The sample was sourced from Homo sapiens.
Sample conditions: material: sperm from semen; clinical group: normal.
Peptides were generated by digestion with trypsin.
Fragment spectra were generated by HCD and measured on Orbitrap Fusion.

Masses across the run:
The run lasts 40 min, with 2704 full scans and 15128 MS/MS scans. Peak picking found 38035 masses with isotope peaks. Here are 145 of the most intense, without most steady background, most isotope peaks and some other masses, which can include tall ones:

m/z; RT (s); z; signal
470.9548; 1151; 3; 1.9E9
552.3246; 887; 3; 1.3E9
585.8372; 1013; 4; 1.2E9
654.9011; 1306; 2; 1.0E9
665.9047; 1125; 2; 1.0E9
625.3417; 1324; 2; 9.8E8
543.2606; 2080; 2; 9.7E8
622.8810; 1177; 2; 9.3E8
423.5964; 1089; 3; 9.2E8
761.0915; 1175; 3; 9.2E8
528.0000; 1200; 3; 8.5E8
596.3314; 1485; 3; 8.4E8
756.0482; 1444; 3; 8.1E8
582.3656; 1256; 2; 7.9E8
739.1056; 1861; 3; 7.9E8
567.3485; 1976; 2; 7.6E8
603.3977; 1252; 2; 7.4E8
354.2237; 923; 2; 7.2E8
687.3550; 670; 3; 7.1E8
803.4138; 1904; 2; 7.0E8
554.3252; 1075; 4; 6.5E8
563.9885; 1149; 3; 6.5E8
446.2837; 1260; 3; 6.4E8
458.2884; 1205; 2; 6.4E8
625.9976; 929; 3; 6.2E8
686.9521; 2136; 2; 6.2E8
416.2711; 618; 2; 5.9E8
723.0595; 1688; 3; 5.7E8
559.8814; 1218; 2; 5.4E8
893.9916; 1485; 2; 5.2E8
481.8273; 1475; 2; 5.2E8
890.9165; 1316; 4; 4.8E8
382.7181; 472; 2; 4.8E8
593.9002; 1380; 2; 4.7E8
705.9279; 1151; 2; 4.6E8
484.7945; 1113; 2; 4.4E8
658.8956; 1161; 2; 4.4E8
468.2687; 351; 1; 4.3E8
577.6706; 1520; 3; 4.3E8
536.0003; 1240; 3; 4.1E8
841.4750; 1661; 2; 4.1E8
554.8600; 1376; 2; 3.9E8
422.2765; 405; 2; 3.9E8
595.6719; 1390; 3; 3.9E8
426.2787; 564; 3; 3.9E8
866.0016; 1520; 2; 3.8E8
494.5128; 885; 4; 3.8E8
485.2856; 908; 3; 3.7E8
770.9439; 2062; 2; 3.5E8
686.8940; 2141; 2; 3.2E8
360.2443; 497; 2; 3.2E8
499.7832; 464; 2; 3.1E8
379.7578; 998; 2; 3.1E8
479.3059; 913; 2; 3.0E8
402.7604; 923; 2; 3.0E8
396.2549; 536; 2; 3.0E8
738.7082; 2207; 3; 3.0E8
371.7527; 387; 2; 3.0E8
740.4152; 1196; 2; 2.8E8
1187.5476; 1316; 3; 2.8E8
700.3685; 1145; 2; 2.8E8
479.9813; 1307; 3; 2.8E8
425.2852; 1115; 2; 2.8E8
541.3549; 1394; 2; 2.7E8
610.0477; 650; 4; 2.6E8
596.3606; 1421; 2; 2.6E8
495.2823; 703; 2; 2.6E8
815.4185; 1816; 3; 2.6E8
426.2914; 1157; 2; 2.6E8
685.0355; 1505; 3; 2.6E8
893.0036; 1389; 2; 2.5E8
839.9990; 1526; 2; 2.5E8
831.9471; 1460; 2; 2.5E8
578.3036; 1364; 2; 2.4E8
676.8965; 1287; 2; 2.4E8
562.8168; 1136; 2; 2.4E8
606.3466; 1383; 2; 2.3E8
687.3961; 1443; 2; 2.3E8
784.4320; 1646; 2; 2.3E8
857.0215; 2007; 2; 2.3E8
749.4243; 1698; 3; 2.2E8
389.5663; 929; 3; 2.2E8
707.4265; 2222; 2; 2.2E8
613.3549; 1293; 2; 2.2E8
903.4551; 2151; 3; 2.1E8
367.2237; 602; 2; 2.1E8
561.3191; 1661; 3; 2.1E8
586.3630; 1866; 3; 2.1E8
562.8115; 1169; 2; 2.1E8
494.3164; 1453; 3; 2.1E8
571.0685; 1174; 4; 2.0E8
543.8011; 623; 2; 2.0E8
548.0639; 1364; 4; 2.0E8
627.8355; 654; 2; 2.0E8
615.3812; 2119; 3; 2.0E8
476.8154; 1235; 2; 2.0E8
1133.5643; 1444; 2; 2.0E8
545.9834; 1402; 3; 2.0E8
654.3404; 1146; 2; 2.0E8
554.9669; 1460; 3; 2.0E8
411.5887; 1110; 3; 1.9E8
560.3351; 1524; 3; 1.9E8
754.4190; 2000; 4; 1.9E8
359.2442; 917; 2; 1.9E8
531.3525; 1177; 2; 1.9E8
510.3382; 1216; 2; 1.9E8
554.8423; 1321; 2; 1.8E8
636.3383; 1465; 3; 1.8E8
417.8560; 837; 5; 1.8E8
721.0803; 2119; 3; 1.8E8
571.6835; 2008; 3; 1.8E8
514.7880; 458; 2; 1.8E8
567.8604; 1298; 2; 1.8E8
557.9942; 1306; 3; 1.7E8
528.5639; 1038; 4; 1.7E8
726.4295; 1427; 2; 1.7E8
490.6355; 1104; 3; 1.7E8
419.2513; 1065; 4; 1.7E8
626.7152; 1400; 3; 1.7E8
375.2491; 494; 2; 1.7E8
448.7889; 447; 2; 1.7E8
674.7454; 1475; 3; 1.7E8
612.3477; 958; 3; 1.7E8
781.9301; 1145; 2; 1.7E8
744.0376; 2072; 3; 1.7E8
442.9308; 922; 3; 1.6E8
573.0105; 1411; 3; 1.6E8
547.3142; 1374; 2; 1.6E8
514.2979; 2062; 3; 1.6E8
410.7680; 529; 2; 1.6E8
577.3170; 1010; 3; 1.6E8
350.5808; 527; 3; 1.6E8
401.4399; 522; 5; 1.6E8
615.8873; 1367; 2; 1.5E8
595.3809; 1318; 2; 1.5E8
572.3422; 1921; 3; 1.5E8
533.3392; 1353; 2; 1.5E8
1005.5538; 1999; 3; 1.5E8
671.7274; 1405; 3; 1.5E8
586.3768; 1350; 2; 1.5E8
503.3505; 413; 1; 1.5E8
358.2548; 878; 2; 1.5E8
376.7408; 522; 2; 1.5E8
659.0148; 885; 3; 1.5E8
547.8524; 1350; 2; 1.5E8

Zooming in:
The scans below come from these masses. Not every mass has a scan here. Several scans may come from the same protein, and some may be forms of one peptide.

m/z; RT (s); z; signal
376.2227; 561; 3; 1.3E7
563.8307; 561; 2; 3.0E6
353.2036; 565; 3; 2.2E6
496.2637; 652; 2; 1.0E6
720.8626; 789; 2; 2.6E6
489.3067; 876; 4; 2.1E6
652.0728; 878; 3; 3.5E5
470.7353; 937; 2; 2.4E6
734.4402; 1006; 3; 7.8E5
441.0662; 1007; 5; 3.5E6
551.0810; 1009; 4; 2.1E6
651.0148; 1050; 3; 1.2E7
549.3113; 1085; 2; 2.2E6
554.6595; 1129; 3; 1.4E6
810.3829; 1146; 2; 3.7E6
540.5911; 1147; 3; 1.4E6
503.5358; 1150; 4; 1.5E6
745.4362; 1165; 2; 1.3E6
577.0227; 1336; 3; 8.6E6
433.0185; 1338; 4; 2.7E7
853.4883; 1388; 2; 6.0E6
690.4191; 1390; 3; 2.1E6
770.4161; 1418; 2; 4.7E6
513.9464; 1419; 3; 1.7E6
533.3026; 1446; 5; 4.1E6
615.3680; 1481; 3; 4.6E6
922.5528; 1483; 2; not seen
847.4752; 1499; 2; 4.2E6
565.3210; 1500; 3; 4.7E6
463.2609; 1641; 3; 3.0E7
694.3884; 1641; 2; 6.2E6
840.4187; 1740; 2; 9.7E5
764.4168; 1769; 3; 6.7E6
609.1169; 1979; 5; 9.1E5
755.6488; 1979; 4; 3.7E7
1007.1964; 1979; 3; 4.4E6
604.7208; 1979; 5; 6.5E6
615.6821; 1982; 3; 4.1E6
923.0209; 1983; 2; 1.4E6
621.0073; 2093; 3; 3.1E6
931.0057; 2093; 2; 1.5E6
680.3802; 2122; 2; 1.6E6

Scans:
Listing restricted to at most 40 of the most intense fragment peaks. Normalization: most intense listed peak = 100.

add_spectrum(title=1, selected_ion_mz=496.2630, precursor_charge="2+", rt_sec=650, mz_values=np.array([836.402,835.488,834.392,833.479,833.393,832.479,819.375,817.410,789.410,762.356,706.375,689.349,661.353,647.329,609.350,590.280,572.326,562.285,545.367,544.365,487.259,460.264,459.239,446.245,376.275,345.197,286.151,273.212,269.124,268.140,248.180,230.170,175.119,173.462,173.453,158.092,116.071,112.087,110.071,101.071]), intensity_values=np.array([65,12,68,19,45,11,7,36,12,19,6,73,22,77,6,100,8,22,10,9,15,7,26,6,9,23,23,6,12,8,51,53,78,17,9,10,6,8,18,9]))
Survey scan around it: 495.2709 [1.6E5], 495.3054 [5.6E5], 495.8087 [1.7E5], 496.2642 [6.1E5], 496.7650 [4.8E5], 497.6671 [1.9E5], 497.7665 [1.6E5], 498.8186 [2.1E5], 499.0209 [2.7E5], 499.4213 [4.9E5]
Peak annotations: 175.119 [y(1) +R]; 647.329 [y(6)]; 345.197 [b(1) +(+229.16)-D]; 459.239 [b(3) +GG]; 590.280 [b(4) +M]; 689.349 [b(5) +V]; 817.410 [b(6) +Q]; 158.092 [y(1)-NH3]; 286.151 [y(2)-NH3]; 562.285 [a(4)]; 661.353 [a(5)]; 789.410 [a(6)]; 487.259 [prec-H2O++]; 101.071 [imm. Q]; 112.087 [imm. R-NH3]; 230.170 [whole tag]
Peptide candidates:
1. (+229.16)-DGGMVQR | confident
Source protein: Protein CLEC16A (CLEC16A, Q2KHT3)

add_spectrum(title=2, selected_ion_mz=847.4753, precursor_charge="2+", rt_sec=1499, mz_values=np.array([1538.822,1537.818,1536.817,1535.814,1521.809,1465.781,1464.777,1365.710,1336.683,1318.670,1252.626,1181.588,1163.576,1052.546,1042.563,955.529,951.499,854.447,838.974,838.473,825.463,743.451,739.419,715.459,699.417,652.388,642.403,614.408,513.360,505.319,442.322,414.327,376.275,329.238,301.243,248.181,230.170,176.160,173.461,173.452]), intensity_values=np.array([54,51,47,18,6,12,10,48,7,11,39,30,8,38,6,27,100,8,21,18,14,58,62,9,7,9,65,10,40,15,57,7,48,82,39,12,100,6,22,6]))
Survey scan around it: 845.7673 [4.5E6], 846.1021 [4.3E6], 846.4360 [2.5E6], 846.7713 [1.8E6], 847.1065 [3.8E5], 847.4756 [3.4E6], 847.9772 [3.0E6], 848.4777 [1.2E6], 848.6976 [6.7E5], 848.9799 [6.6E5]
Peak annotations: 376.275 [y(1) +K(+229.16)]; 505.319 [y(2) +E]; 652.388 [y(3) +F]; 739.419 [y(4) +S]; 854.447 [y(5) +D]; 951.499 [y(6) +P]; 1052.546 [y(7) +T]; 1181.588 [y(8) +E]; 1252.626 [y(9) +A]; 1365.710 [y(10) +L]; 329.238 [b(1) +(+229.16)-V]; 442.322 [b(2) +L]; 513.360 [b(3) +A]; 642.403 [b(4) +E]; 743.451 [b(5) +T]; 955.529 [b(7) +PD]; 1042.563 [b(8) +S]; 1318.670 [b(10) +FE]; 1163.576 [y(8)-H2O]; 301.243 [a(1)]; 414.327 [a(2)]; 614.408 [a(4)]; 715.459 [a(5)]; 838.473 [prec-H2O++]; 230.170 [whole tag]; 838.974 [prec-H2O++ isotope]
Peptide candidates:
1. (+229.16)-VLAETPDSFEK(+229.16) | confident
Source protein: Nuclear pore complex protein Nup88 (NUP88, Q99567)

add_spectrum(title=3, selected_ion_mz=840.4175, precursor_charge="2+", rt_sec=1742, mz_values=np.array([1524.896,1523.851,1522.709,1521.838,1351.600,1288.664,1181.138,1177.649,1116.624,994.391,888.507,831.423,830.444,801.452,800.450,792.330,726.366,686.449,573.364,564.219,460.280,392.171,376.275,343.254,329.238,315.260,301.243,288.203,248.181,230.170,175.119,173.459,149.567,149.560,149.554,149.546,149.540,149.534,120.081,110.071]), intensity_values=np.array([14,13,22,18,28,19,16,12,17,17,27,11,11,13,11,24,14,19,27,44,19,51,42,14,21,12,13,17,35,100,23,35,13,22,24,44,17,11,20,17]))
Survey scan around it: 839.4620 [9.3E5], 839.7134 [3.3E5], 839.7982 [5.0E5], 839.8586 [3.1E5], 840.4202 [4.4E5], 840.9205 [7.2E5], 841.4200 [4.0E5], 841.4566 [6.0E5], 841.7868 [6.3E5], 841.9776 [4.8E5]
Peak annotations: 175.119 [y(1) +R]; 392.171 [y(3) +GC(+57.02)]; 564.219 [y(5) +GD]; 792.330 [y(7) +ID]; 994.391 [y(9) +SD]; 1351.600 [y(12) +MLI]; 329.238 [b(1) +(+229.16)-V]; 460.280 [b(2) +M]; 573.364 [b(3) +L]; 686.449 [b(4) +I]; 888.507 [b(6) +SD]; 1116.624 [b(8) +ID]; 1288.664 [b(10) +GD]; 301.243 [a(1)]; 831.423 [prec-H2O++]; 230.170 [whole tag]
Peptide candidates:
1. (+229.16)-VMLISDIDGDGC(+57.02)R | confident
Source protein: KICSTOR complex protein ITFG2 (ITFG2, Q969R8)

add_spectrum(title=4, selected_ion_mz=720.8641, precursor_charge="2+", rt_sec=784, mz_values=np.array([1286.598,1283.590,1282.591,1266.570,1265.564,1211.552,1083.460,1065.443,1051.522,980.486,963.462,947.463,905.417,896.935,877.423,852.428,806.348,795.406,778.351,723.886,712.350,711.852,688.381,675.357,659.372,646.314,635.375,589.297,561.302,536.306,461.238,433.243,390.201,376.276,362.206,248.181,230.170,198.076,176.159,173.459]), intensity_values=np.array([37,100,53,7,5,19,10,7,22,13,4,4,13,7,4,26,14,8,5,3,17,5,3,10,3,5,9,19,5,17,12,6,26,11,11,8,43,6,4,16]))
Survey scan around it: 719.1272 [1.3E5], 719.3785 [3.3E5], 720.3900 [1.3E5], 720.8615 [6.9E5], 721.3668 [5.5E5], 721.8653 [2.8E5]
Peak annotations: 376.276 [y(1) +K(+229.16)]; 536.306 [y(2) +C(+57.02)]; 635.375 [y(3) +V]; 795.406 [y(4) +C(+57.02)]; 852.428 [y(5) +G]; 980.486 [y(6) +Q]; 1051.522 [y(7) +A]; 390.201 [b(1) +(+229.16)-C(+57.02)]; 461.238 [b(2) +A]; 589.297 [b(3) +Q]; 646.314 [b(4) +G]; 806.348 [b(5) +C(+57.02)]; 905.417 [b(6) +V]; 1065.443 [b(7) +C(+57.02)]; 963.462 [y(6)-NH3]; 362.206 [a(1)]; 433.243 [a(2)]; 561.302 [a(3)]; 778.351 [a(5)]; 877.423 [a(6)]; 711.852 [prec-H2O++]; 712.350 [prec-NH3++]; 230.170 [whole tag]
Peptide candidates:
1. (+229.16)-C(+57.02)AQGC(+57.02)VC(+57.02)K(+229.16) | confident
Source protein: Metallothionein-1E (MT1E, P04732) (or a close relative)

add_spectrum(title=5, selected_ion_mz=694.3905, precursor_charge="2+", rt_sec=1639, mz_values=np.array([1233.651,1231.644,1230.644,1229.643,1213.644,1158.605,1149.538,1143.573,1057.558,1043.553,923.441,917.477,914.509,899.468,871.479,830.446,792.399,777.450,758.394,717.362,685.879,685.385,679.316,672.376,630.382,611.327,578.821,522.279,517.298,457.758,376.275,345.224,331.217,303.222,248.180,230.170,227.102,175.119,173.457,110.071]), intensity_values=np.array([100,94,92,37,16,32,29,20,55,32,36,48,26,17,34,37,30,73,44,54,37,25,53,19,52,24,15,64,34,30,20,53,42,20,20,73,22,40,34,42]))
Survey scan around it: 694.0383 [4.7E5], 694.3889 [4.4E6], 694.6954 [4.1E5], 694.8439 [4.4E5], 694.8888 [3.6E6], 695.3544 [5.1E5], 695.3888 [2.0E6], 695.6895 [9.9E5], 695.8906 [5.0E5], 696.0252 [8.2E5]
Peak annotations: 175.119 [y(1) +R]; 345.224 [y(3) +IG]; 611.327 [y(5) +HE]; 758.394 [y(6) +F]; 871.479 [y(7) +L]; 1057.558 [y(8) +W]; 331.217 [b(1) +(+229.16)-T]; 517.298 [b(2) +W]; 630.382 [b(3) +L]; 777.450 [b(4) +F]; 914.509 [b(5) +H]; 457.758 [b(5)++]; 1043.553 [b(6) +E]; 522.279 [b(6)++]; 578.821 [b(7)++ +I]; 303.222 [a(1)]; 685.385 [prec-H2O++]; 685.879 [prec-NH3++]; 110.071 [imm. H]; 230.170 [whole tag]
Peptide candidates:
1. (+229.16)-TWLFHEIGR | confident
Source protein: Outer dynein arm-docking complex subunit 4 (ODAD4, Q96NG3)

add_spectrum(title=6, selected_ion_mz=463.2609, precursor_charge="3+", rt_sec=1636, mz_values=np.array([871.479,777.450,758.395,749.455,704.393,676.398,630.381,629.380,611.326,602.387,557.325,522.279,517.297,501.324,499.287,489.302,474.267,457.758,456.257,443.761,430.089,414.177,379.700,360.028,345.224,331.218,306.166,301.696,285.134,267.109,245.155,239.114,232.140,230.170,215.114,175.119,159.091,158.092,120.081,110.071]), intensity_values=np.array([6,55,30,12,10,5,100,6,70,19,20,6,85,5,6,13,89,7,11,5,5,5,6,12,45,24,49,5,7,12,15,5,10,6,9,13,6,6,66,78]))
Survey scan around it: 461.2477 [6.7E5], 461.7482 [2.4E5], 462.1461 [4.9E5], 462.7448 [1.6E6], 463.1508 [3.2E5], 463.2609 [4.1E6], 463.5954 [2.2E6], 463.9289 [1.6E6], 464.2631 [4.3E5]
The same neutral mass as scan 5, in a different charge state and at about the same time. The peaks in common include that scan's b(4), b(5)++, b(6)++, y(1), y(3), y(5), y(6) and y(7).
Peak annotations: 175.119 [y(1) +R]; 232.140 [y(2) +G]; 345.224 [y(3) +I]; 474.267 [y(4) +E]; 611.326 [y(5) +H]; 306.166 [y(5)++]; 758.395 [y(6) +F]; 379.700 [y(6)++]; 871.479 [y(7) +L]; 331.218 [b(1) +(+229.16)-T]; 517.297 [b(2) +W]; 630.381 [b(3) +L]; 777.450 [b(4) +F]; 457.758 [b(5)++ +H]; 522.279 [b(6)++ +E]; 158.092 [y(1)-NH3]; 215.114 [y(2)-NH3]; 456.257 [y(4)-H2O]; 499.287 [b(2)-H2O]; 489.302 [a(2)]; 602.387 [a(3)]; 749.455 [a(4)]; 239.114 [internal HE-CO]; 267.109 [internal HE]; 285.134 [internal FH]; 414.177 [internal FHE]; 110.071 [imm. H]; 120.081 [imm. F]; 159.091 [imm. W]; 230.170 [whole tag]
Peptide candidates:
1. (+229.16)-TWLFHEIGR | confident
Source protein: Outer dynein arm-docking complex subunit 4 (ODAD4, Q96NG3)

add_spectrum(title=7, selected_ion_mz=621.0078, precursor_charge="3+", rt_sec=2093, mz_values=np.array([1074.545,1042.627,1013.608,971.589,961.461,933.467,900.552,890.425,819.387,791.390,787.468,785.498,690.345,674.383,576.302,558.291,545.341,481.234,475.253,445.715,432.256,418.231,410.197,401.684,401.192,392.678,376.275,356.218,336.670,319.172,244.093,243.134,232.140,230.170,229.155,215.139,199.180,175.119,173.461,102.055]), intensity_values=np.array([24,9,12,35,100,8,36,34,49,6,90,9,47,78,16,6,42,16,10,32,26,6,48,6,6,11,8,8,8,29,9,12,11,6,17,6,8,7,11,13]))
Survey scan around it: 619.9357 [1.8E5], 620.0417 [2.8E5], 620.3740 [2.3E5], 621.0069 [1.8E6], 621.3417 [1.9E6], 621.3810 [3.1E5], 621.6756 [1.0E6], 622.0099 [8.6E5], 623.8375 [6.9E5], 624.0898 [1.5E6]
Peak annotations: 175.119 [y(1) +R]; 232.140 [y(2) +G]; 319.172 [y(3) +S]; 432.256 [y(4) +L]; 545.341 [y(5) +I]; 674.383 [y(6) +E]; 787.468 [y(7) +I]; 900.552 [y(8) +I]; 971.589 [y(9) +A]; 1042.627 [y(10) +A]; 418.231 [b(2) +(+229.16)-GM]; 475.253 [b(3) +G]; 576.302 [b(4) +T]; 690.345 [b(5) +N]; 819.387 [b(6) +E]; 890.425 [b(7) +A]; 961.461 [b(8) +A]; 1074.545 [b(9) +I]; 558.291 [b(4)-H2O]; 791.390 [a(6)]; 933.467 [a(8)]; 215.139 [internal IE-CO]; 243.134 [internal IE]; 244.093 [internal NE]; 356.218 [internal IIE]; 102.055 [imm. E]; 230.170 [whole tag]
Peptide candidates:
1. (+229.16)-GMGTNEAAIIEILSGR | confident
Source protein: Annexin A13 (ANXA13, P27216)

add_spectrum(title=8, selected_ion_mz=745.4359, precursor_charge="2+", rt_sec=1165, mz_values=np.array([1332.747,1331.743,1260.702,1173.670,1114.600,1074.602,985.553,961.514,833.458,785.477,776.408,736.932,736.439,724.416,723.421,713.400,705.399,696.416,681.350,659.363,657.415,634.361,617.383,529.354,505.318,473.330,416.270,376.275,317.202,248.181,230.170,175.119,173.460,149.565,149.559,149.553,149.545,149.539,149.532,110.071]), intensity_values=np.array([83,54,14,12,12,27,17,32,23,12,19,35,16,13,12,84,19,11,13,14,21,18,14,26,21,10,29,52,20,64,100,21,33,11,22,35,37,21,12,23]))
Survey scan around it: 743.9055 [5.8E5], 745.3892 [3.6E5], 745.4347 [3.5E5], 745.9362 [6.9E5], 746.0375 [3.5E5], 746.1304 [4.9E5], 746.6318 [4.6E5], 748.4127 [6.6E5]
Peak annotations: 376.275 [y(1) +K(+229.16)]; 505.318 [y(2) +E]; 634.361 [y(3) +E]; 705.399 [y(4) +A]; 833.458 [y(5) +Q]; 961.514 [y(6) +Q]; 1074.602 [y(7) +I]; 1173.670 [y(8) +V]; 317.202 [b(1) +(+229.16)-S]; 416.270 [b(2) +V]; 529.354 [b(3) +I]; 657.415 [b(4) +Q]; 785.477 [b(5) +Q]; 985.553 [b(7) +AE]; 1114.600 [b(8) +E]; 736.439 [prec-H2O++]; 230.170 [whole tag]
Peptide candidates:
1. (+229.16)-SVIQQAEEK(+229.16) | confident
Source protein: Palmdelphin (PALMD, Q9NP74)

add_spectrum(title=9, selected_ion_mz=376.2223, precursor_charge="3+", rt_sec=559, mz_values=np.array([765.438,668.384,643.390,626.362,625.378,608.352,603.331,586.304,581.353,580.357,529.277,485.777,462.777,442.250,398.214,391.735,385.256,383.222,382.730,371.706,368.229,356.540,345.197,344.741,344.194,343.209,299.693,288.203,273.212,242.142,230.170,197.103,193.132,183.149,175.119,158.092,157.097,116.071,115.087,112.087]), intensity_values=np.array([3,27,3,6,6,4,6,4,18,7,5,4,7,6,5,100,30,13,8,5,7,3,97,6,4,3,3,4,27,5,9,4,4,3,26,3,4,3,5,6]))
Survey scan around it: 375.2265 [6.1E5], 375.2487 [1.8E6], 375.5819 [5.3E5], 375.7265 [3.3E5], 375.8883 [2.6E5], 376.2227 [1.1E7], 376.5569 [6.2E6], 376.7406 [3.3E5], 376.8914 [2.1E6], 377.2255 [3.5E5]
Peak annotations: 175.119 [y(1) +R]; 288.203 [y(2) +L]; 385.256 [y(3) +P]; 193.132 [y(3)++]; 299.693 [y(5)++ +GR]; 343.209 [y(6)++ +S]; 391.735 [y(7)++ +P]; 345.197 [b(1) +(+229.16)-D]; 442.250 [b(2) +P]; 529.277 [b(3) +S]; 586.304 [b(4) +G]; 371.706 [b(5)++ +R]; 158.092 [y(1)-NH3]; 368.229 [y(3)-NH3]; 581.353 [y(5)-NH3]; 668.384 [y(6)-NH3]; 765.438 [y(7)-NH3]; 382.730 [y(7)-H2O++]; 383.222 [y(7)-NH3++]; 398.214 [internal PSGR]; 608.352 [internal PSGRPL]; 112.087 [imm. R-NH3]; 230.170 [whole tag]
Peptide candidates:
1. (+229.16)-DPSGRPLR | confident
Source protein: Transcription factor p65 (RELA, Q04206)

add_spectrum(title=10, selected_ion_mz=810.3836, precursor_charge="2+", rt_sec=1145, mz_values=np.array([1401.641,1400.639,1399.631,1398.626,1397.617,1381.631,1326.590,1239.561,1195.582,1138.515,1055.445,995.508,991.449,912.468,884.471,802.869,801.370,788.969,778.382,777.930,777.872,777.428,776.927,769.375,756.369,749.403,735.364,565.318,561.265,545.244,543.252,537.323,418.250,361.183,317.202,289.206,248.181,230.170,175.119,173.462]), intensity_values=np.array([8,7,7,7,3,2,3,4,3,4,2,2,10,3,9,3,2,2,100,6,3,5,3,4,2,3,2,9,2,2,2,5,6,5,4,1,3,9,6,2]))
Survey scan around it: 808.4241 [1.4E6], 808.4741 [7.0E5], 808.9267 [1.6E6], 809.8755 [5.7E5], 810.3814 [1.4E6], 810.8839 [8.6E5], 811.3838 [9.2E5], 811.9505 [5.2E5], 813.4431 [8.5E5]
Peak annotations: 175.119 [y(1) +R]; 361.183 [y(3) +GE]; 561.265 [y(5) +AE]; 1055.445 [y(9)]; 317.202 [b(1) +(+229.16)-S]; 418.250 [b(2) +T]; 565.318 [b(3) +F]; 749.403 [b(5) +PS]; 912.468 [b(6) +Y]; 543.252 [y(5)-H2O]; 991.449 [y(9)-CH4SO]; 1138.515 [y(10)-CH4SO]; 1239.561 [y(11)-CH4SO]; 995.508 [b(7)-CH4SO]; 1195.582 [b(9)-CH4SO]; 289.206 [a(1)]; 537.323 [a(3)]; 884.471 [a(6)]; 778.382 [prec-CH4SO++]; 801.370 [prec-H2O++]; 230.170 [whole tag]
Peptide candidates:
1. (+229.16)-STFPSYM(+15.99)AEGER | confident
Source protein: Outer dynein arm-docking complex subunit 4 (ODAD4, Q96NG3)

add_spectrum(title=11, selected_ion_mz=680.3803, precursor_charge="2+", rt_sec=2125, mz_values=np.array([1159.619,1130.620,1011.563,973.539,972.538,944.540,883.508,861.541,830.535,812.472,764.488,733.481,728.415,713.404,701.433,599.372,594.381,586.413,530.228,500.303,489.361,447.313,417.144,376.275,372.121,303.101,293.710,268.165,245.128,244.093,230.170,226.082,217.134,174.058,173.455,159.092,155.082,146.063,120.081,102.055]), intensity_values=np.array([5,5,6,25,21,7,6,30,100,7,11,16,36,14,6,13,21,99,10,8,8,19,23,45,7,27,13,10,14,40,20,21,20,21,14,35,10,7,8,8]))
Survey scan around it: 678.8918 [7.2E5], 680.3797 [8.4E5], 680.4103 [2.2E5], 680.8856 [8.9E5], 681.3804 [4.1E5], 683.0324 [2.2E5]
Peak annotations: 376.275 [y(1) +K(+229.16)]; 489.361 [y(2) +L]; 586.413 [y(3) +P]; 733.481 [y(4) +F]; 830.535 [y(5) +P]; 174.058 [b(1) +(+42.01)-M]; 303.101 [b(2) +E]; 417.144 [b(3) +N]; 530.228 [b(4) +L]; 146.063 [a(1)]; 217.134 [internal PF-CO]; 226.082 [internal EN-H2O]; 244.093 [internal EN]; 245.128 [internal PF]; 102.055 [imm. E]; 120.081 [imm. F]; 230.170 [whole tag]
Peptide candidates:
1. (+42.01)-MENLPFPLK(+229.16) | confident
Source protein: Spermatogenesis-associated protein 31C1 (SPATA31C1, P0DKV0) (or a close relative)

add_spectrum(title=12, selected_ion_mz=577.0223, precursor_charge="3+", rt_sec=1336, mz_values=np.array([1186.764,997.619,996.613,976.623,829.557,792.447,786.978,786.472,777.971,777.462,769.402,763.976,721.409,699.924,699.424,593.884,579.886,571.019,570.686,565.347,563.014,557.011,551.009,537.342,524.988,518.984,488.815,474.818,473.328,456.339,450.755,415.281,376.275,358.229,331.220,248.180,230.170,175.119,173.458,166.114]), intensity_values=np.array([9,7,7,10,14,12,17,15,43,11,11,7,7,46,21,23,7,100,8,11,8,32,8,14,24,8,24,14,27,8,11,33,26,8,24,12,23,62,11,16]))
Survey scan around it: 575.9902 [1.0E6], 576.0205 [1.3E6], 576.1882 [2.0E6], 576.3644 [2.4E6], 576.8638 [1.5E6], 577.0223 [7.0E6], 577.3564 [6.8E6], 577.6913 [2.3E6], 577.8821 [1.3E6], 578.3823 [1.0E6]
Peak annotations: 175.119 [y(1) +R]; 331.220 [y(2) +R]; 166.114 [y(2)++]; 450.755 [y(7)++]; 829.557 [b(3) +(+229.16)-K(+229.16)IE]; 415.281 [b(3)++]; 976.623 [b(4) +F]; 488.815 [b(4)++]; 537.342 [b(5)++ +P]; 1186.764 [b(6) +L]; 593.884 [b(6)++]; 699.924 [b(8)++ +PD]; 777.971 [b(9)++ +R]; 571.019 [prec-H2O+++]; 230.170 [whole tag]
Peptide candidates:
1. (+229.16)-K(+229.16)IEFPLPDRR | confident
Source protein: 26S proteasome regulatory subunit 6B (PSMC4, P43686)

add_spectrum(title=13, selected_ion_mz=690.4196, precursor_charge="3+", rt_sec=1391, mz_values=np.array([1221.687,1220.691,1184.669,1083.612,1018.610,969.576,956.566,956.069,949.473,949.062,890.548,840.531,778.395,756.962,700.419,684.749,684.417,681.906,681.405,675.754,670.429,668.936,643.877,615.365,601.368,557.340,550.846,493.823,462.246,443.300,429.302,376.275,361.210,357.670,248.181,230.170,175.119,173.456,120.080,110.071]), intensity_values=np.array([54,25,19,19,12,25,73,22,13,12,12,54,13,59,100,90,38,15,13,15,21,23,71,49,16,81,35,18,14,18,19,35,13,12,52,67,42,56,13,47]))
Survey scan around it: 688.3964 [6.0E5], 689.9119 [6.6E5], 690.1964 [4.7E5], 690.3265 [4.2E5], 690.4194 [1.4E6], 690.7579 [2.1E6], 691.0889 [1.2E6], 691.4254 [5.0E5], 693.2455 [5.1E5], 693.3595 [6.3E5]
Peak annotations: 175.119 [y(1) +R]; 557.340 [y(5)]; 670.429 [y(6) +I]; 840.531 [y(8) +GL]; 969.576 [y(9) +E]; 1083.612 [y(10) +N]; 1184.669 [y(11) +T]; 443.300 [b(4)++]; 493.823 [b(5)++ +T]; 550.846 [b(6)++ +N]; 615.365 [b(7)++ +E]; 643.877 [b(8)++ +G]; 700.419 [b(9)++ +L]; 756.962 [b(10)++ +I]; 684.417 [prec-H2O+++]; 684.749 [prec-NH3+++]; 230.170 [whole tag]
Peptide candidates:
1. (+229.16)-K(+229.16)LGQTNEGLIPVSVR | confident
Source protein: Spermatogenesis-associated protein 31C1 (SPATA31C1, P0DKV0) (or a close relative)

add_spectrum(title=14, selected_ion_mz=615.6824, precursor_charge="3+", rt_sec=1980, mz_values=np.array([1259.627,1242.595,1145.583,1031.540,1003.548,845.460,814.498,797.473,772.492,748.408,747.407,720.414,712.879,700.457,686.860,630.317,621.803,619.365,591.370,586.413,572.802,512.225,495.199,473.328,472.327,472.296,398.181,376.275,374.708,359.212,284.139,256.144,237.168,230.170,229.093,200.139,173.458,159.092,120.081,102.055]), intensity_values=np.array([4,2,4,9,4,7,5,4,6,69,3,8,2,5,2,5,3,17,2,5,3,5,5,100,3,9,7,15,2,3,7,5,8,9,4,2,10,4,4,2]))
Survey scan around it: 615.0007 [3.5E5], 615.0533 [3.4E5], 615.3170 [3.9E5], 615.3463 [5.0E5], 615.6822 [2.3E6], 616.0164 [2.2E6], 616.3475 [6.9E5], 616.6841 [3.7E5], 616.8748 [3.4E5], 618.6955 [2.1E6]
Peak annotations: 376.275 [y(1) +K(+229.16)]; 473.328 [y(2) +P]; 237.168 [y(2)++]; 586.413 [y(3) +L]; 700.457 [y(4) +N]; 814.498 [y(5) +N]; 359.212 [b(1) +(+229.16)-E]; 472.296 [b(2) +L]; 619.365 [b(3) +F]; 748.408 [b(4) +E]; 845.460 [b(5) +P]; 1031.540 [b(6) +W]; 1145.583 [b(7) +N]; 1259.627 [b(8) +N]; 797.473 [y(5)-NH3]; 1242.595 [b(8)-NH3]; 591.370 [a(3)]; 720.414 [a(4)]; 1003.548 [a(6)]; 229.093 [internal NN]; 256.144 [internal PW-CO]; 284.139 [internal PW]; 398.181 [internal PWN]; 512.225 [internal PWNN]; 102.055 [imm. E]; 120.081 [imm. F]; 159.092 [imm. W]; 230.170 [whole tag]
Peptide candidates:
1. (+229.16)-ELFEPWNNLPK(+229.16) | confident
Source protein: DNA dC->dU-editing enzyme APOBEC-3G (APOBEC3G, Q9HC16)

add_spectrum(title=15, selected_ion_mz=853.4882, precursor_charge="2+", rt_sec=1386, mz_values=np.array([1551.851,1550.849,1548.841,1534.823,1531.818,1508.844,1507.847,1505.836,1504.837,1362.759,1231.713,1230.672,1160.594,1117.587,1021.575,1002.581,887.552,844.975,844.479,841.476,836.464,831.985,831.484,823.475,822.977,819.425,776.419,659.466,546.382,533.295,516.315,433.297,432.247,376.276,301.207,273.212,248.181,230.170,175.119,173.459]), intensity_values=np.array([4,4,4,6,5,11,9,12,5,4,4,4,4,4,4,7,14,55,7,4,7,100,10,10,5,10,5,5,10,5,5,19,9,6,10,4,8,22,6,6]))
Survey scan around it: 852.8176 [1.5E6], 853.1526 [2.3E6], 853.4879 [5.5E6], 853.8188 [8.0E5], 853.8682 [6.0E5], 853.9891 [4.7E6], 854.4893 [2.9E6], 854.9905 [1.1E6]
Peak annotations: 376.276 [y(1) +K(+229.16)]; 433.297 [y(2) +G]; 546.382 [y(3) +L]; 301.207 [b(1) +(+229.16)-A]; 1160.594 [b(8)]; 273.212 [a(1)]; 844.479 [prec-H2O++]; 844.975 [prec-NH3++]; 230.170 [whole tag]
Peptide candidates:
1. (+229.16)-AIAEC(+57.02)ETRLGK(+229.16) | tentative
Source protein: NAD-dependent protein deacylase sirtuin-5, mitochondrial (SIRT5, Q9NXA8), if the peptide is right

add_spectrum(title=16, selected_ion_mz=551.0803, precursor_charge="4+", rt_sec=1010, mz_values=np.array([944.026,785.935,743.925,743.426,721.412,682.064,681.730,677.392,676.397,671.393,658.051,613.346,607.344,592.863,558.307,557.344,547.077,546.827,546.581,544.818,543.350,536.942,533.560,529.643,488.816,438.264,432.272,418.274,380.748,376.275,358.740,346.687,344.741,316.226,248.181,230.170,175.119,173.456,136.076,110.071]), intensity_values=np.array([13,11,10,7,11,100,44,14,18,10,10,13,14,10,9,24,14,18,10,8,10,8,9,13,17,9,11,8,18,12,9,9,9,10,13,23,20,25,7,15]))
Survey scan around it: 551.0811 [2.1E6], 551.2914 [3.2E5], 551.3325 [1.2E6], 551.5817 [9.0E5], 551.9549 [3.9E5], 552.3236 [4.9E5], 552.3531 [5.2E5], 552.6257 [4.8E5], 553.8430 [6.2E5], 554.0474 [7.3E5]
Peak annotations: 175.119 [y(1) +R]; 316.226 [y(3)++ +VK(+229.16)]; 380.748 [y(4)++ +E]; 544.818 [y(7)++ +AQE]; 613.346 [y(8)++ +H]; 743.426 [y(10)++ +FL]; 358.740 [b(2)++ +(+229.16)-K(+229.16)E]; 432.272 [b(3)++ +F]; 488.816 [b(4)++ +L]; 557.344 [b(5)++ +H]; 592.863 [b(6)++ +A]; 438.264 [b(7)+++ +Q]; 721.412 [b(8)++ +E]; 785.935 [b(9)++ +E]; 676.397 [b(11)+++ +VK(+229.16)]; 546.581 [prec-H2O++++]; 546.827 [prec-NH3++++]; 110.071 [imm. H]; 230.170 [whole tag]; 547.077 [prec-NH3++++ isotope]; 743.925 [y(10)++ isotope]
Peptide candidates:
1. (+229.16)-K(+229.16)EFLHAQEEVK(+229.16)R | confident
Source protein: 26S proteasome regulatory subunit 6B (PSMC4, P43686)

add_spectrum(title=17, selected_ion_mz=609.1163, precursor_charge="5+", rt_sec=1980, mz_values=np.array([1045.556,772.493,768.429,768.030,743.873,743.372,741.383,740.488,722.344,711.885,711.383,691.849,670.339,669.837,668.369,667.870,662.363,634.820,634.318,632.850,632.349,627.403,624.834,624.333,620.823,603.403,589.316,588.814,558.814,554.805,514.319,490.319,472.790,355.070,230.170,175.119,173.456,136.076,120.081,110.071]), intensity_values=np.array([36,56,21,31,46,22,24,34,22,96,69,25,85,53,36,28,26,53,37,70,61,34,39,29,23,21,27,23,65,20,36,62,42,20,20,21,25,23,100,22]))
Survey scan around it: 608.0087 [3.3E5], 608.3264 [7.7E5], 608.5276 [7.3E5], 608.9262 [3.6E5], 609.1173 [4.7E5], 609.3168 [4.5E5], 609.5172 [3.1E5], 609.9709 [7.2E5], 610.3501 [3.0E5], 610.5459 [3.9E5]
Peak annotations: none made
Peptide candidates: no confident match

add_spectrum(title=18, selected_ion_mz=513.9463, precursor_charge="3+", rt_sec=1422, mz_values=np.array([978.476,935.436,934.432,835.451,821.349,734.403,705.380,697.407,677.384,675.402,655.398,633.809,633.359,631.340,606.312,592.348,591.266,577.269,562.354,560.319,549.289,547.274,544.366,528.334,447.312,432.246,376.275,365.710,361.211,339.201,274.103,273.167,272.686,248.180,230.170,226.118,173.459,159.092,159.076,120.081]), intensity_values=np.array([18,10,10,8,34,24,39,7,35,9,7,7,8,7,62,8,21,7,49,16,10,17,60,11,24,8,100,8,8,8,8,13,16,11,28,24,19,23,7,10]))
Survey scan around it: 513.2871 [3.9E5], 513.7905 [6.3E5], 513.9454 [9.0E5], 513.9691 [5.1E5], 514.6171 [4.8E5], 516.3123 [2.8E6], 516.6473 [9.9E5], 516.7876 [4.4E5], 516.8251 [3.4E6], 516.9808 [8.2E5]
Peak annotations: 376.275 [y(1) +K(+229.16)]; 562.354 [y(2) +W]; 677.384 [y(3) +D]; 734.403 [y(4) +G]; 835.451 [y(5) +T]; 361.211 [b(1) +(+229.16)-M]; 549.289 [b(3) +TS]; 606.312 [b(4) +G]; 705.380 [b(5) +V]; 978.476 [b(8) +TGD]; 273.167 [y(2)-NH3++]; 159.076 [internal TG]; 274.103 [internal TGD]; 159.092 [imm. W]; 230.170 [whole tag]
Peptide candidates:
1. (+229.16)-MTSGVTGDWK(+229.16) | confident
Source protein: NADH-ubiquinone oxidoreductase 75 kDa subunit, mitochondrial (NDUFS1, P28331)

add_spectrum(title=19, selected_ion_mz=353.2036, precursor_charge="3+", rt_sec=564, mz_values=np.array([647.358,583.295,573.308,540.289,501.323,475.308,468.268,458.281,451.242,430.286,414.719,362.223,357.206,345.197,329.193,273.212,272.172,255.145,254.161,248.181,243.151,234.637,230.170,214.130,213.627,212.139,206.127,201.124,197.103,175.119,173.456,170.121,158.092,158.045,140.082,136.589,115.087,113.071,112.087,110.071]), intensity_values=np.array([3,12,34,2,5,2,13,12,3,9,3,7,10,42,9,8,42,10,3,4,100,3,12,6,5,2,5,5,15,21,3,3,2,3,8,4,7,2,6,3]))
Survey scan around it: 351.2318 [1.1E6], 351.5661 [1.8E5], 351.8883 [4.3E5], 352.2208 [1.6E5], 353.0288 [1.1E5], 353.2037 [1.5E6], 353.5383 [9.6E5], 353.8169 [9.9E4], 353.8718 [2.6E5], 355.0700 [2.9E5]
Peak annotations: 175.119 [y(1) +R]; 272.172 [y(2) +P]; 136.589 [y(2)++]; 243.151 [y(4)++ +GR]; 357.206 [y(6)++ +ID]; 345.197 [b(1) +(+229.16)-D]; 458.281 [b(2) +I]; 573.308 [b(3) +D]; 158.092 [y(1)-NH3]; 254.161 [y(2)-H2O]; 255.145 [y(2)-NH3]; 206.127 [y(3)-NH3++]; 468.268 [y(4)-NH3]; 234.637 [y(4)-NH3++]; 583.295 [y(5)-NH3]; 430.286 [a(2)]; 214.130 [internal GR]; 112.087 [imm. R-NH3]; 230.170 [whole tag]
Peptide candidates:
1. (+229.16)-DIDGRPR | confident
Source protein: Cilia- and flagella-associated protein 70 (CFAP70, Q5T0N1)

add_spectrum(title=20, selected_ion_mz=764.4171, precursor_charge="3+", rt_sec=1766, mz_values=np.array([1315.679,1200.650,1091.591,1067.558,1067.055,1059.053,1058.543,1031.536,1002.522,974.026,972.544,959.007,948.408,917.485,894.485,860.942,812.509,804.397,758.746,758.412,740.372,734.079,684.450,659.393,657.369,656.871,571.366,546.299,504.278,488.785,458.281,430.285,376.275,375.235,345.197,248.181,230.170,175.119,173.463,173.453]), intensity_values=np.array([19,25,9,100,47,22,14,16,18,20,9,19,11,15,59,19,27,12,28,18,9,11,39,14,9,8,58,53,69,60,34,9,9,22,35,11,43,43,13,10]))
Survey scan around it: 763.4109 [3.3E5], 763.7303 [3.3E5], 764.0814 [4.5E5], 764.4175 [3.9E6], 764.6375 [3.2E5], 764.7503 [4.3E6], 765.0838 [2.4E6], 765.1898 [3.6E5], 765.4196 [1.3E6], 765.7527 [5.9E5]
Peak annotations: 175.119 [y(1) +R]; 375.235 [y(3) +SI]; 504.278 [y(4) +E]; 488.785 [y(6)++ +K(+229.16)D]; 1091.591 [y(7) +D]; 546.299 [y(7)++]; 740.372 [y(10)++ +C(+57.02)LD]; 804.397 [y(11)++ +Q]; 860.942 [y(12)++ +L]; 917.485 [y(13)++ +I]; 974.026 [y(14)++ +L]; 345.197 [b(1) +(+229.16)-D]; 458.281 [b(2) +L]; 571.366 [b(3) +I]; 684.450 [b(4) +L]; 812.509 [b(5) +Q]; 972.544 [b(6) +C(+57.02)]; 1200.650 [b(8) +LD]; 1315.679 [b(9) +D]; 894.485 [b(11)++ +K(+229.16)D]; 959.007 [b(12)++ +E]; 1002.522 [b(13)++ +S]; 430.285 [a(2)]; 758.412 [prec-H2O+++]; 758.746 [prec-NH3+++]; 230.170 [whole tag]
Peptide candidates:
1. (+229.16)-DLILQC(+57.02)LDDK(+229.16)DESIR | confident
Source protein: AP-3 complex subunit delta-1 (AP3D1, O14617)

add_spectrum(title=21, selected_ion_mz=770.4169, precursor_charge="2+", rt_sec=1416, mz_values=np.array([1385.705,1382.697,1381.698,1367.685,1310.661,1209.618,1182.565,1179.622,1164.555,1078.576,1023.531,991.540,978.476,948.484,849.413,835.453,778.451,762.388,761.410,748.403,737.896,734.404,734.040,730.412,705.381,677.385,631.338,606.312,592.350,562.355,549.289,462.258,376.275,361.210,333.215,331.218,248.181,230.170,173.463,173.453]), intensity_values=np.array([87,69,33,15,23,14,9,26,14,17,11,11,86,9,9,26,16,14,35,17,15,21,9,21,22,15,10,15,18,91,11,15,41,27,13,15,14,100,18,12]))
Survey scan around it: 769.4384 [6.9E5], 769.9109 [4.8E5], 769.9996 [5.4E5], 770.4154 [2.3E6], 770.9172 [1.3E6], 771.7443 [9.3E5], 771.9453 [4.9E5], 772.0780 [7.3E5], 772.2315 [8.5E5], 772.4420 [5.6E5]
Same neutral mass as scan 18, in a different charge state and at about the same time. The peaks in common include scan 18's b(4), b(5), b(8), y(1), y(2), y(3), y(4) and y(5).
Peak annotations: 376.275 [y(1) +K(+229.16)]; 562.355 [y(2) +W]; 677.385 [y(3) +D]; 734.404 [y(4) +G]; 835.453 [y(5) +T]; 991.540 [y(7) +GV]; 1078.576 [y(8) +S]; 1179.622 [y(9) +T]; 361.210 [b(1) +(+229.16)-M]; 462.258 [b(2) +T]; 549.289 [b(3) +S]; 606.312 [b(4) +G]; 705.381 [b(5) +V]; 978.476 [b(8) +TGD]; 1164.555 [b(9) +W]; 333.215 [a(1)]; 761.410 [prec-H2O++]; 230.170 [whole tag]
Peptide candidates:
1. (+229.16)-MTSGVTGDWK(+229.16) | confident
Source protein: NADH-ubiquinone oxidoreductase 75 kDa subunit, mitochondrial (NDUFS1, P28331)

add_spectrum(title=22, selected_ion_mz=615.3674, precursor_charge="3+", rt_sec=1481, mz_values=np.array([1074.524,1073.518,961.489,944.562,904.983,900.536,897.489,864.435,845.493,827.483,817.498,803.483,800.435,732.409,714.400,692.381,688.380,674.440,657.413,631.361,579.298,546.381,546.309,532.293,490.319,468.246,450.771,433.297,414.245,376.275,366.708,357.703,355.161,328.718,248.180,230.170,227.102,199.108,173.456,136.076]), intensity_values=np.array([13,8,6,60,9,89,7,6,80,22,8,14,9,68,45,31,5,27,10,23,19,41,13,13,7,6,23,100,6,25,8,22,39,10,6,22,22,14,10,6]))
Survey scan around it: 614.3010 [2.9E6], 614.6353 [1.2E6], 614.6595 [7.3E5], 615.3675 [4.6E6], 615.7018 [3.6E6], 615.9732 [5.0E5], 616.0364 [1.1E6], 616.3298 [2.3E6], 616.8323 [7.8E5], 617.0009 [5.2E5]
Peak annotations: 376.275 [y(1) +K(+229.16)]; 433.297 [y(2) +G]; 546.381 [y(3) +I]; 674.440 [y(4) +Q]; 803.483 [y(5) +E]; 900.536 [y(6) +P]; 450.771 [y(6)++]; 532.293 [b(3) +(+229.16)-NST]; 631.361 [b(4) +V]; 732.409 [b(5) +T]; 845.493 [b(6) +L]; 944.562 [b(7) +V]; 657.413 [y(4)-NH3]; 714.400 [b(5)-H2O]; 827.483 [b(6)-H2O]; 817.498 [a(6)]; 199.108 [internal PE-CO]; 227.102 [internal PE]; 355.161 [internal PEQ]; 468.246 [internal PEQI]; 230.170 [whole tag]
Peptide candidates:
1. (+229.16)-NSTVTLVPEQIGK(+229.16) | confident
Source protein: TOM1-like protein 1 (TOM1L1, O75674)
Probable second peptide in the scan: (+229.16)-SFDIPPPPM(+15.99)DEK(+229.16) [z=3] - 579.298 [b(3)]; 692.381 [b(4)]; 864.435 [y(5)]; 961.489 [y(6)]

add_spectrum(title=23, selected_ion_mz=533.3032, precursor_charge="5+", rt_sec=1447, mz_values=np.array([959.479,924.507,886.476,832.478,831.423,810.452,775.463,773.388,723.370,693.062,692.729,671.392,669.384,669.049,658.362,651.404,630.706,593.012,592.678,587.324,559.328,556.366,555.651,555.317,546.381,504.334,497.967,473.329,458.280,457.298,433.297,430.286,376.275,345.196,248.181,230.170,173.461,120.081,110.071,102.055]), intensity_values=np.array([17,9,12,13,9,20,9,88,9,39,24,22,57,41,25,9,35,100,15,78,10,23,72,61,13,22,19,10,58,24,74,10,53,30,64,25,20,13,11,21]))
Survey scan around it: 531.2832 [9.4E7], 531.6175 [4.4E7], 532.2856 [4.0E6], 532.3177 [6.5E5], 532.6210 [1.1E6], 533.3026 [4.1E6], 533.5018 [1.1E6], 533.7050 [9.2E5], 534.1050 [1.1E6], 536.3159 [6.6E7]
Peak annotations: none made
Peptide candidates: not identified

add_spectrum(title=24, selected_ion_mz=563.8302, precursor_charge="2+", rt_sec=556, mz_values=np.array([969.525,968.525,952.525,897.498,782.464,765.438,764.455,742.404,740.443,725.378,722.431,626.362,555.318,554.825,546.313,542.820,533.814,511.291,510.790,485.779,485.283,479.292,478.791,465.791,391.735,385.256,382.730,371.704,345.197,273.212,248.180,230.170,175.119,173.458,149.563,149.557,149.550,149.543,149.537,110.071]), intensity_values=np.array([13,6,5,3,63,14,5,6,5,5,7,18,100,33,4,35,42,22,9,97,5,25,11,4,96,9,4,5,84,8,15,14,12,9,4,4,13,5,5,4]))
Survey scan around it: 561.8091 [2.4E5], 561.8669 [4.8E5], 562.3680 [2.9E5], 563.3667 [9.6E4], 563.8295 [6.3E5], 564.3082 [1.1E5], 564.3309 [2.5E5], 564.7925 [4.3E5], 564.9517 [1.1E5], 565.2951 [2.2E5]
Same neutral mass as scan 9, at another charge and at about the same time. Shared peaks include scan 9's b(1), b(5)++, y(1), y(3) and y(7)++.
Peak annotations: 175.119 [y(1) +R]; 385.256 [y(3) +PL]; 782.464 [y(7)]; 391.735 [y(7)++]; 345.197 [b(1) +(+229.16)-D]; 742.404 [b(5)]; 371.704 [b(5)++]; 764.455 [y(7)-H2O]; 765.438 [y(7)-NH3]; 382.730 [y(7)-H2O++]; 725.378 [b(5)-NH3]; 554.825 [prec-H2O++]; 555.318 [prec-NH3++]; 230.170 [whole tag]
Peptide candidates:
1. (+229.16)-DPSGRPLR | leaning
Source protein: Transcription factor p65 (RELA, Q04206), if the peptide is right

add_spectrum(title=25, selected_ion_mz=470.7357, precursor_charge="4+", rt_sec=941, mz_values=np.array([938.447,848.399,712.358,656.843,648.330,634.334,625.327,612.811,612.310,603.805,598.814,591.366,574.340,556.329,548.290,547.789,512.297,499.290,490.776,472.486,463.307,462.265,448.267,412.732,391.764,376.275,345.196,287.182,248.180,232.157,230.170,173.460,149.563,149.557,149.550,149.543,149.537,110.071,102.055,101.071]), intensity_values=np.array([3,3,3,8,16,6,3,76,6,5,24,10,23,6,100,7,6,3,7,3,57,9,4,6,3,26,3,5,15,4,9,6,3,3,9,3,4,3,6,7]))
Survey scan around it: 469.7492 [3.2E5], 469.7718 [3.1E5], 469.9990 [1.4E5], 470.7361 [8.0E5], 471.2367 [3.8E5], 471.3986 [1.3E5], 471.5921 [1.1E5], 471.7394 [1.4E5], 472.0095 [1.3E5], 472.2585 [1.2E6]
Peak annotations: none made
Peptide candidates: unidentified

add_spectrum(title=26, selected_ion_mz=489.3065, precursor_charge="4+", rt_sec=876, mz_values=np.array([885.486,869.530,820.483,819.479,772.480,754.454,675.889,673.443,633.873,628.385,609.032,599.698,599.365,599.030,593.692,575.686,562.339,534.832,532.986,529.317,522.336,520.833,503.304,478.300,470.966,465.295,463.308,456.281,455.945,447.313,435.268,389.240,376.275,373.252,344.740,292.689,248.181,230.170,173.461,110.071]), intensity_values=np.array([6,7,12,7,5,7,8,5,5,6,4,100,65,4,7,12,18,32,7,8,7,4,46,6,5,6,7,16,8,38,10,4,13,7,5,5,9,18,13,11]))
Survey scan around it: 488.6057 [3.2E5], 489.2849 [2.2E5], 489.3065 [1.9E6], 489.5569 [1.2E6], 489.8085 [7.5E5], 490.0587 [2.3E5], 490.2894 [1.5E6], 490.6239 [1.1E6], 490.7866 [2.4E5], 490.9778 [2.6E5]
Peak annotations: 376.275 [y(1) +K(+229.16)]; 447.313 [y(2) +A]; 562.339 [y(3) +D]; 772.480 [y(5) +PL]; 869.530 [y(6) +P]; 435.268 [y(6)++]; 633.873 [y(10)++]; 344.740 [b(2)++ +(+229.16)-TK(+229.16)]; 373.252 [b(3)++ +G]; 465.295 [b(5)++ +PS]; 754.454 [b(10)++]; 503.304 [b(10)+++]; 534.832 [b(6)-NH3++]; 230.170 [whole tag]
Peptide candidates:
1. (+229.16)-TK(+229.16)GPSRPPLDAK(+229.16) | confident
Source protein: DNA dC->dU-editing enzyme APOBEC-3G (APOBEC3G, Q9HC16)

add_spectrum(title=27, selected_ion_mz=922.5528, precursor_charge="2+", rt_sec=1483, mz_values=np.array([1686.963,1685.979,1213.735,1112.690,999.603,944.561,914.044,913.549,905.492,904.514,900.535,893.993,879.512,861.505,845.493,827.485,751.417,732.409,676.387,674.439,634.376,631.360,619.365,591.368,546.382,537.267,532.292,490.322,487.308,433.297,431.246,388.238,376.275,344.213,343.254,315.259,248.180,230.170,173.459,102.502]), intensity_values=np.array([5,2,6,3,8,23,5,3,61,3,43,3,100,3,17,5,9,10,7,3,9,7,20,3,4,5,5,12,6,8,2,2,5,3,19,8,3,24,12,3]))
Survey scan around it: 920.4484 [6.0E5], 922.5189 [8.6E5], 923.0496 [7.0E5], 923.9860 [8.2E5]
The same neutral mass as scan 22, at another charge and at about the same time. The peaks in common include that scan's b(5), b(6), b(7), y(1), y(2), y(3), y(4) and y(6).
Peak annotations: 376.275 [y(1) +K(+229.16)]; 433.297 [y(2) +G]; 546.382 [y(3) +I]; 674.439 [y(4) +Q]; 900.535 [y(6) +PE]; 999.603 [y(7) +V]; 1112.690 [y(8) +L]; 1213.735 [y(9) +T]; 344.213 [b(1) +(+229.16)-N]; 431.246 [b(2) +S]; 532.292 [b(3) +T]; 631.360 [b(4) +V]; 732.409 [b(5) +T]; 845.493 [b(6) +L]; 944.561 [b(7) +V]; 827.485 [b(6)-H2O]; 913.549 [prec-H2O++]; 230.170 [whole tag]; 914.044 [prec-H2O++ isotope]
Peptide candidates:
1. (+229.16)-NSTVTLVPEQIGK(+229.16) | confident
Source protein: TOM1-like protein 1 (TOM1L1, O75674)

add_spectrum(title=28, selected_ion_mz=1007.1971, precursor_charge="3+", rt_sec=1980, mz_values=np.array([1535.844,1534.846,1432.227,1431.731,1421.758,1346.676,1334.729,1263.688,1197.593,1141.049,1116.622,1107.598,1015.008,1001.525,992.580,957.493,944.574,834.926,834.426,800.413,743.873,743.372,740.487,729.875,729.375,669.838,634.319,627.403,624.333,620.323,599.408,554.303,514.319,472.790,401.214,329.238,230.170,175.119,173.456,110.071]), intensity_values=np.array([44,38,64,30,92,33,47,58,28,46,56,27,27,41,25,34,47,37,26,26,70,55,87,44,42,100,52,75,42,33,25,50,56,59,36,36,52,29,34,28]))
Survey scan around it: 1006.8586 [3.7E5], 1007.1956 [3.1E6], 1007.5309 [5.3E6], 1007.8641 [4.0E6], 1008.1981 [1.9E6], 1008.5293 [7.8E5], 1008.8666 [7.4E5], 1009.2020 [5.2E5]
Peak annotations: 175.119 [y(1) +R]; 401.214 [y(3) +PE]; 944.574 [y(6) +VSK(+229.16)]; 472.790 [y(6)++]; 1116.622 [y(8) +GD]; 1263.688 [y(9) +F]; 1334.729 [y(10) +A]; 1421.758 [y(11) +S]; 1534.846 [y(12) +L]; 329.238 [b(1) +(+229.16)-V]; 514.319 [b(3) +AN]; 627.403 [b(4) +I]; 740.487 [b(5) +L]; 992.580 [b(7) +HD]; 1107.598 [b(8) +D]; 554.303 [b(8)++]; 634.319 [b(9)++ +C(+57.02)]; 669.838 [b(10)++ +A]; 743.372 [b(11)++ +F]; 834.426 [b(13)-H2O++]; 599.408 [a(4)]; 1001.525 [prec-NH3+++]; 110.071 [imm. H]; 230.170 [whole tag]; 743.873 [b(11)++ isotope]; 834.926 [b(13)-H2O++ isotope]; 1535.844 [y(12) isotope]
Peptide candidates:
1. (+229.16)-VANILHDDC(+57.02)AFLSAFGDVSK(+229.16)PER | confident
Source protein: Endoplasmic reticulum resident protein 44 (ERP44, Q9BS26)

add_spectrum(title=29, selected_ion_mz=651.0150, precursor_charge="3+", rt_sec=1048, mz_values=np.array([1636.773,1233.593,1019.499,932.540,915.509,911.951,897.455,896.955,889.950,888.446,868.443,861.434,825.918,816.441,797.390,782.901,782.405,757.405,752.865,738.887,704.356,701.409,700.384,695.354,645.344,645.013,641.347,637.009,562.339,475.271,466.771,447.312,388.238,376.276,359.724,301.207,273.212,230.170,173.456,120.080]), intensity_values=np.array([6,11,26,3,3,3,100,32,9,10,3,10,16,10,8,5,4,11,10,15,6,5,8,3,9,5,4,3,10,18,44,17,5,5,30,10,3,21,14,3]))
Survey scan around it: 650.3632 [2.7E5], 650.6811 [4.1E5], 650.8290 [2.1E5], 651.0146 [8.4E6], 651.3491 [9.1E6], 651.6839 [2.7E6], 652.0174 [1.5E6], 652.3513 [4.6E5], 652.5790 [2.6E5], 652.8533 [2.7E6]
Peak annotations: 376.276 [y(1) +K(+229.16)]; 447.312 [y(2) +A]; 562.339 [y(3) +D]; 359.724 [y(4)++ +R]; 932.540 [y(6) +VD]; 466.771 [y(6)++]; 738.887 [y(11)++]; 782.405 [y(12)++ +S]; 825.918 [y(13)++ +S]; 301.207 [b(1) +(+229.16)-A]; 388.238 [b(2) +S]; 475.271 [b(3) +S]; 700.384 [b(5) +PQ]; 757.405 [b(6) +G]; 1019.499 [b(8) +FD]; 1233.593 [b(10) +VD]; 695.354 [b(11)++ +R]; 752.865 [b(12)++ +D]; 701.409 [y(4)-NH3]; 816.441 [y(5)-NH3]; 915.509 [y(6)-NH3]; 273.212 [a(1)]; 645.013 [prec-H2O+++]; 645.344 [prec-NH3+++]; 120.080 [imm. F]; 230.170 [whole tag]; 782.901 [y(12)++ isotope]
Peptide candidates:
1. (+229.16)-ASSPQGFDVDRDAK(+229.16) | confident
Source protein: Annexin A13 (ANXA13, P27216)

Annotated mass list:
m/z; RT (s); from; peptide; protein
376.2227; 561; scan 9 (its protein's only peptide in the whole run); (+229.16)-DPSGRPLR; RELA (rests on one peptide)
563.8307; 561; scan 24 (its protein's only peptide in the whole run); (+229.16)-DPSGRPLR (uncertain); RELA, if the peptide is right (rests on one peptide)
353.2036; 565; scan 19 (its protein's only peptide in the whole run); (+229.16)-DIDGRPR; CFAP70 (rests on one peptide)
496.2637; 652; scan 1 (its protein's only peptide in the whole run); (+229.16)-DGGMVQR; CLEC16A (rests on one peptide)
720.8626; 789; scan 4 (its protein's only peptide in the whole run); (+229.16)-C(+57.02)AQGC(+57.02)VC(+57.02)K(+229.16); MT1E (or a close relative) (rests on one peptide)
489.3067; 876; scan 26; (+229.16)-TK(+229.16)GPSRPPLDAK(+229.16); APOBEC3G
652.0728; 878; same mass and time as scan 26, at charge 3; (+229.16)-TK(+229.16)GPSRPPLDAK(+229.16); APOBEC3G
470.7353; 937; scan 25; unknown; -
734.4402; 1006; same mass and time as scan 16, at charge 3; (+229.16)-K(+229.16)EFLHAQEEVK(+229.16)R; PSMC4
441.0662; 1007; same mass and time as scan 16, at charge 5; (+229.16)-K(+229.16)EFLHAQEEVK(+229.16)R; PSMC4
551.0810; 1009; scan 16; (+229.16)-K(+229.16)EFLHAQEEVK(+229.16)R; PSMC4
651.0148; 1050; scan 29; (+229.16)-ASSPQGFDVDRDAK(+229.16); ANXA13
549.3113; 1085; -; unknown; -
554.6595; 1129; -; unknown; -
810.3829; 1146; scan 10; (+229.16)-STFPSYM(+15.99)AEGER; ODAD4
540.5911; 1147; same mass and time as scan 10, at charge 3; (+229.16)-STFPSYM(+15.99)AEGER; ODAD4
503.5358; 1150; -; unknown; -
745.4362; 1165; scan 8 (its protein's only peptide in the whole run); (+229.16)-SVIQQAEEK(+229.16); PALMD (rests on one peptide)
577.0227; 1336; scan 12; (+229.16)-K(+229.16)IEFPLPDRR; PSMC4
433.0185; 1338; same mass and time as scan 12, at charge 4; (+229.16)-K(+229.16)IEFPLPDRR; PSMC4
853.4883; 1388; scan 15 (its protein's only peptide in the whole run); (+229.16)-AIAEC(+57.02)ETRLGK(+229.16) (uncertain); SIRT5, if the peptide is right (rests on one peptide)
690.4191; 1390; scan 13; (+229.16)-K(+229.16)LGQTNEGLIPVSVR; SPATA31C1 (or a close relative)
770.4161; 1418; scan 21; (+229.16)-MTSGVTGDWK(+229.16); NDUFS1
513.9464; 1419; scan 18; (+229.16)-MTSGVTGDWK(+229.16); NDUFS1
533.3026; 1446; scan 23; unknown; -
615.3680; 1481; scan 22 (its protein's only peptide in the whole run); (+229.16)-NSTVTLVPEQIGK(+229.16); TOM1L1 (rests on one peptide)
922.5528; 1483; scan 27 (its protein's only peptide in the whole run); (+229.16)-NSTVTLVPEQIGK(+229.16); TOM1L1 (rests on one peptide)
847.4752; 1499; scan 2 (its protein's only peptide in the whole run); (+229.16)-VLAETPDSFEK(+229.16); NUP88 (rests on one peptide)
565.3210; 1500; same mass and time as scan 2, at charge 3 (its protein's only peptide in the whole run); (+229.16)-VLAETPDSFEK(+229.16); NUP88 (rests on one peptide)
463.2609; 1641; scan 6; (+229.16)-TWLFHEIGR; ODAD4
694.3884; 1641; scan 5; (+229.16)-TWLFHEIGR; ODAD4
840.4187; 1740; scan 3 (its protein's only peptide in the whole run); (+229.16)-VMLISDIDGDGC(+57.02)R; ITFG2 (rests on one peptide)
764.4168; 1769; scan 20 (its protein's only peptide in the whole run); (+229.16)-DLILQC(+57.02)LDDK(+229.16)DESIR; AP3D1 (rests on one peptide)
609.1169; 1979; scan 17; unknown; -
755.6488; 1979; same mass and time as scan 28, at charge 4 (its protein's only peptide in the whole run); (+229.16)-VANILHDDC(+57.02)AFLSAFGDVSK(+229.16)PER; ERP44 (rests on one peptide)
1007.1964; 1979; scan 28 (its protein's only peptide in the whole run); (+229.16)-VANILHDDC(+57.02)AFLSAFGDVSK(+229.16)PER; ERP44 (rests on one peptide)
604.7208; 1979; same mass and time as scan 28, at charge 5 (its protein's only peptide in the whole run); (+229.16)-VANILHDDC(+57.02)AFLSAFGDVSK(+229.16)PER; ERP44 (rests on one peptide)
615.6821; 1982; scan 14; (+229.16)-ELFEPWNNLPK(+229.16); APOBEC3G
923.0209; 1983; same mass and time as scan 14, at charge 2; (+229.16)-ELFEPWNNLPK(+229.16); APOBEC3G
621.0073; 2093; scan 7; (+229.16)-GMGTNEAAIIEILSGR; ANXA13
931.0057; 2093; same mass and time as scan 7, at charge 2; (+229.16)-GMGTNEAAIIEILSGR; ANXA13
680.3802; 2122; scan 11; (+42.01)-MENLPFPLK(+229.16); SPATA31C1 (or a close relative)

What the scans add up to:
- Scans 5, 6 and 10: 2 peptides of Outer dynein arm-docking complex subunit 4 (ODAD4, Q96NG3). These scans cover residues 11-22 and 397-405 of its 672 residues.
- Scans 7 and 29: 2 peptides of Annexin A13 (ANXA13, P27216). These scans cover residues 8-21 and 29-44 of its 316 residues.
- Scans 11 and 13: 2 peptides of Spermatogenesis-associated protein 31C1 (SPATA31C1, P0DKV0). These scans cover residues 1-9 and 589-603 of its 1188 residues. Each could also come from a close relative.
- Scans 12 and 16: 2 peptides of 26S proteasome regulatory subunit 6B (PSMC4, P43686). These scans cover residues 70-81 and 330-339 of its 418 residues.
- Scans 14 and 26: 2 peptides of DNA dC->dU-editing enzyme APOBEC-3G (APOBEC3G, Q9HC16). These scans cover residues 41-52 and 170-180 of its 384 residues.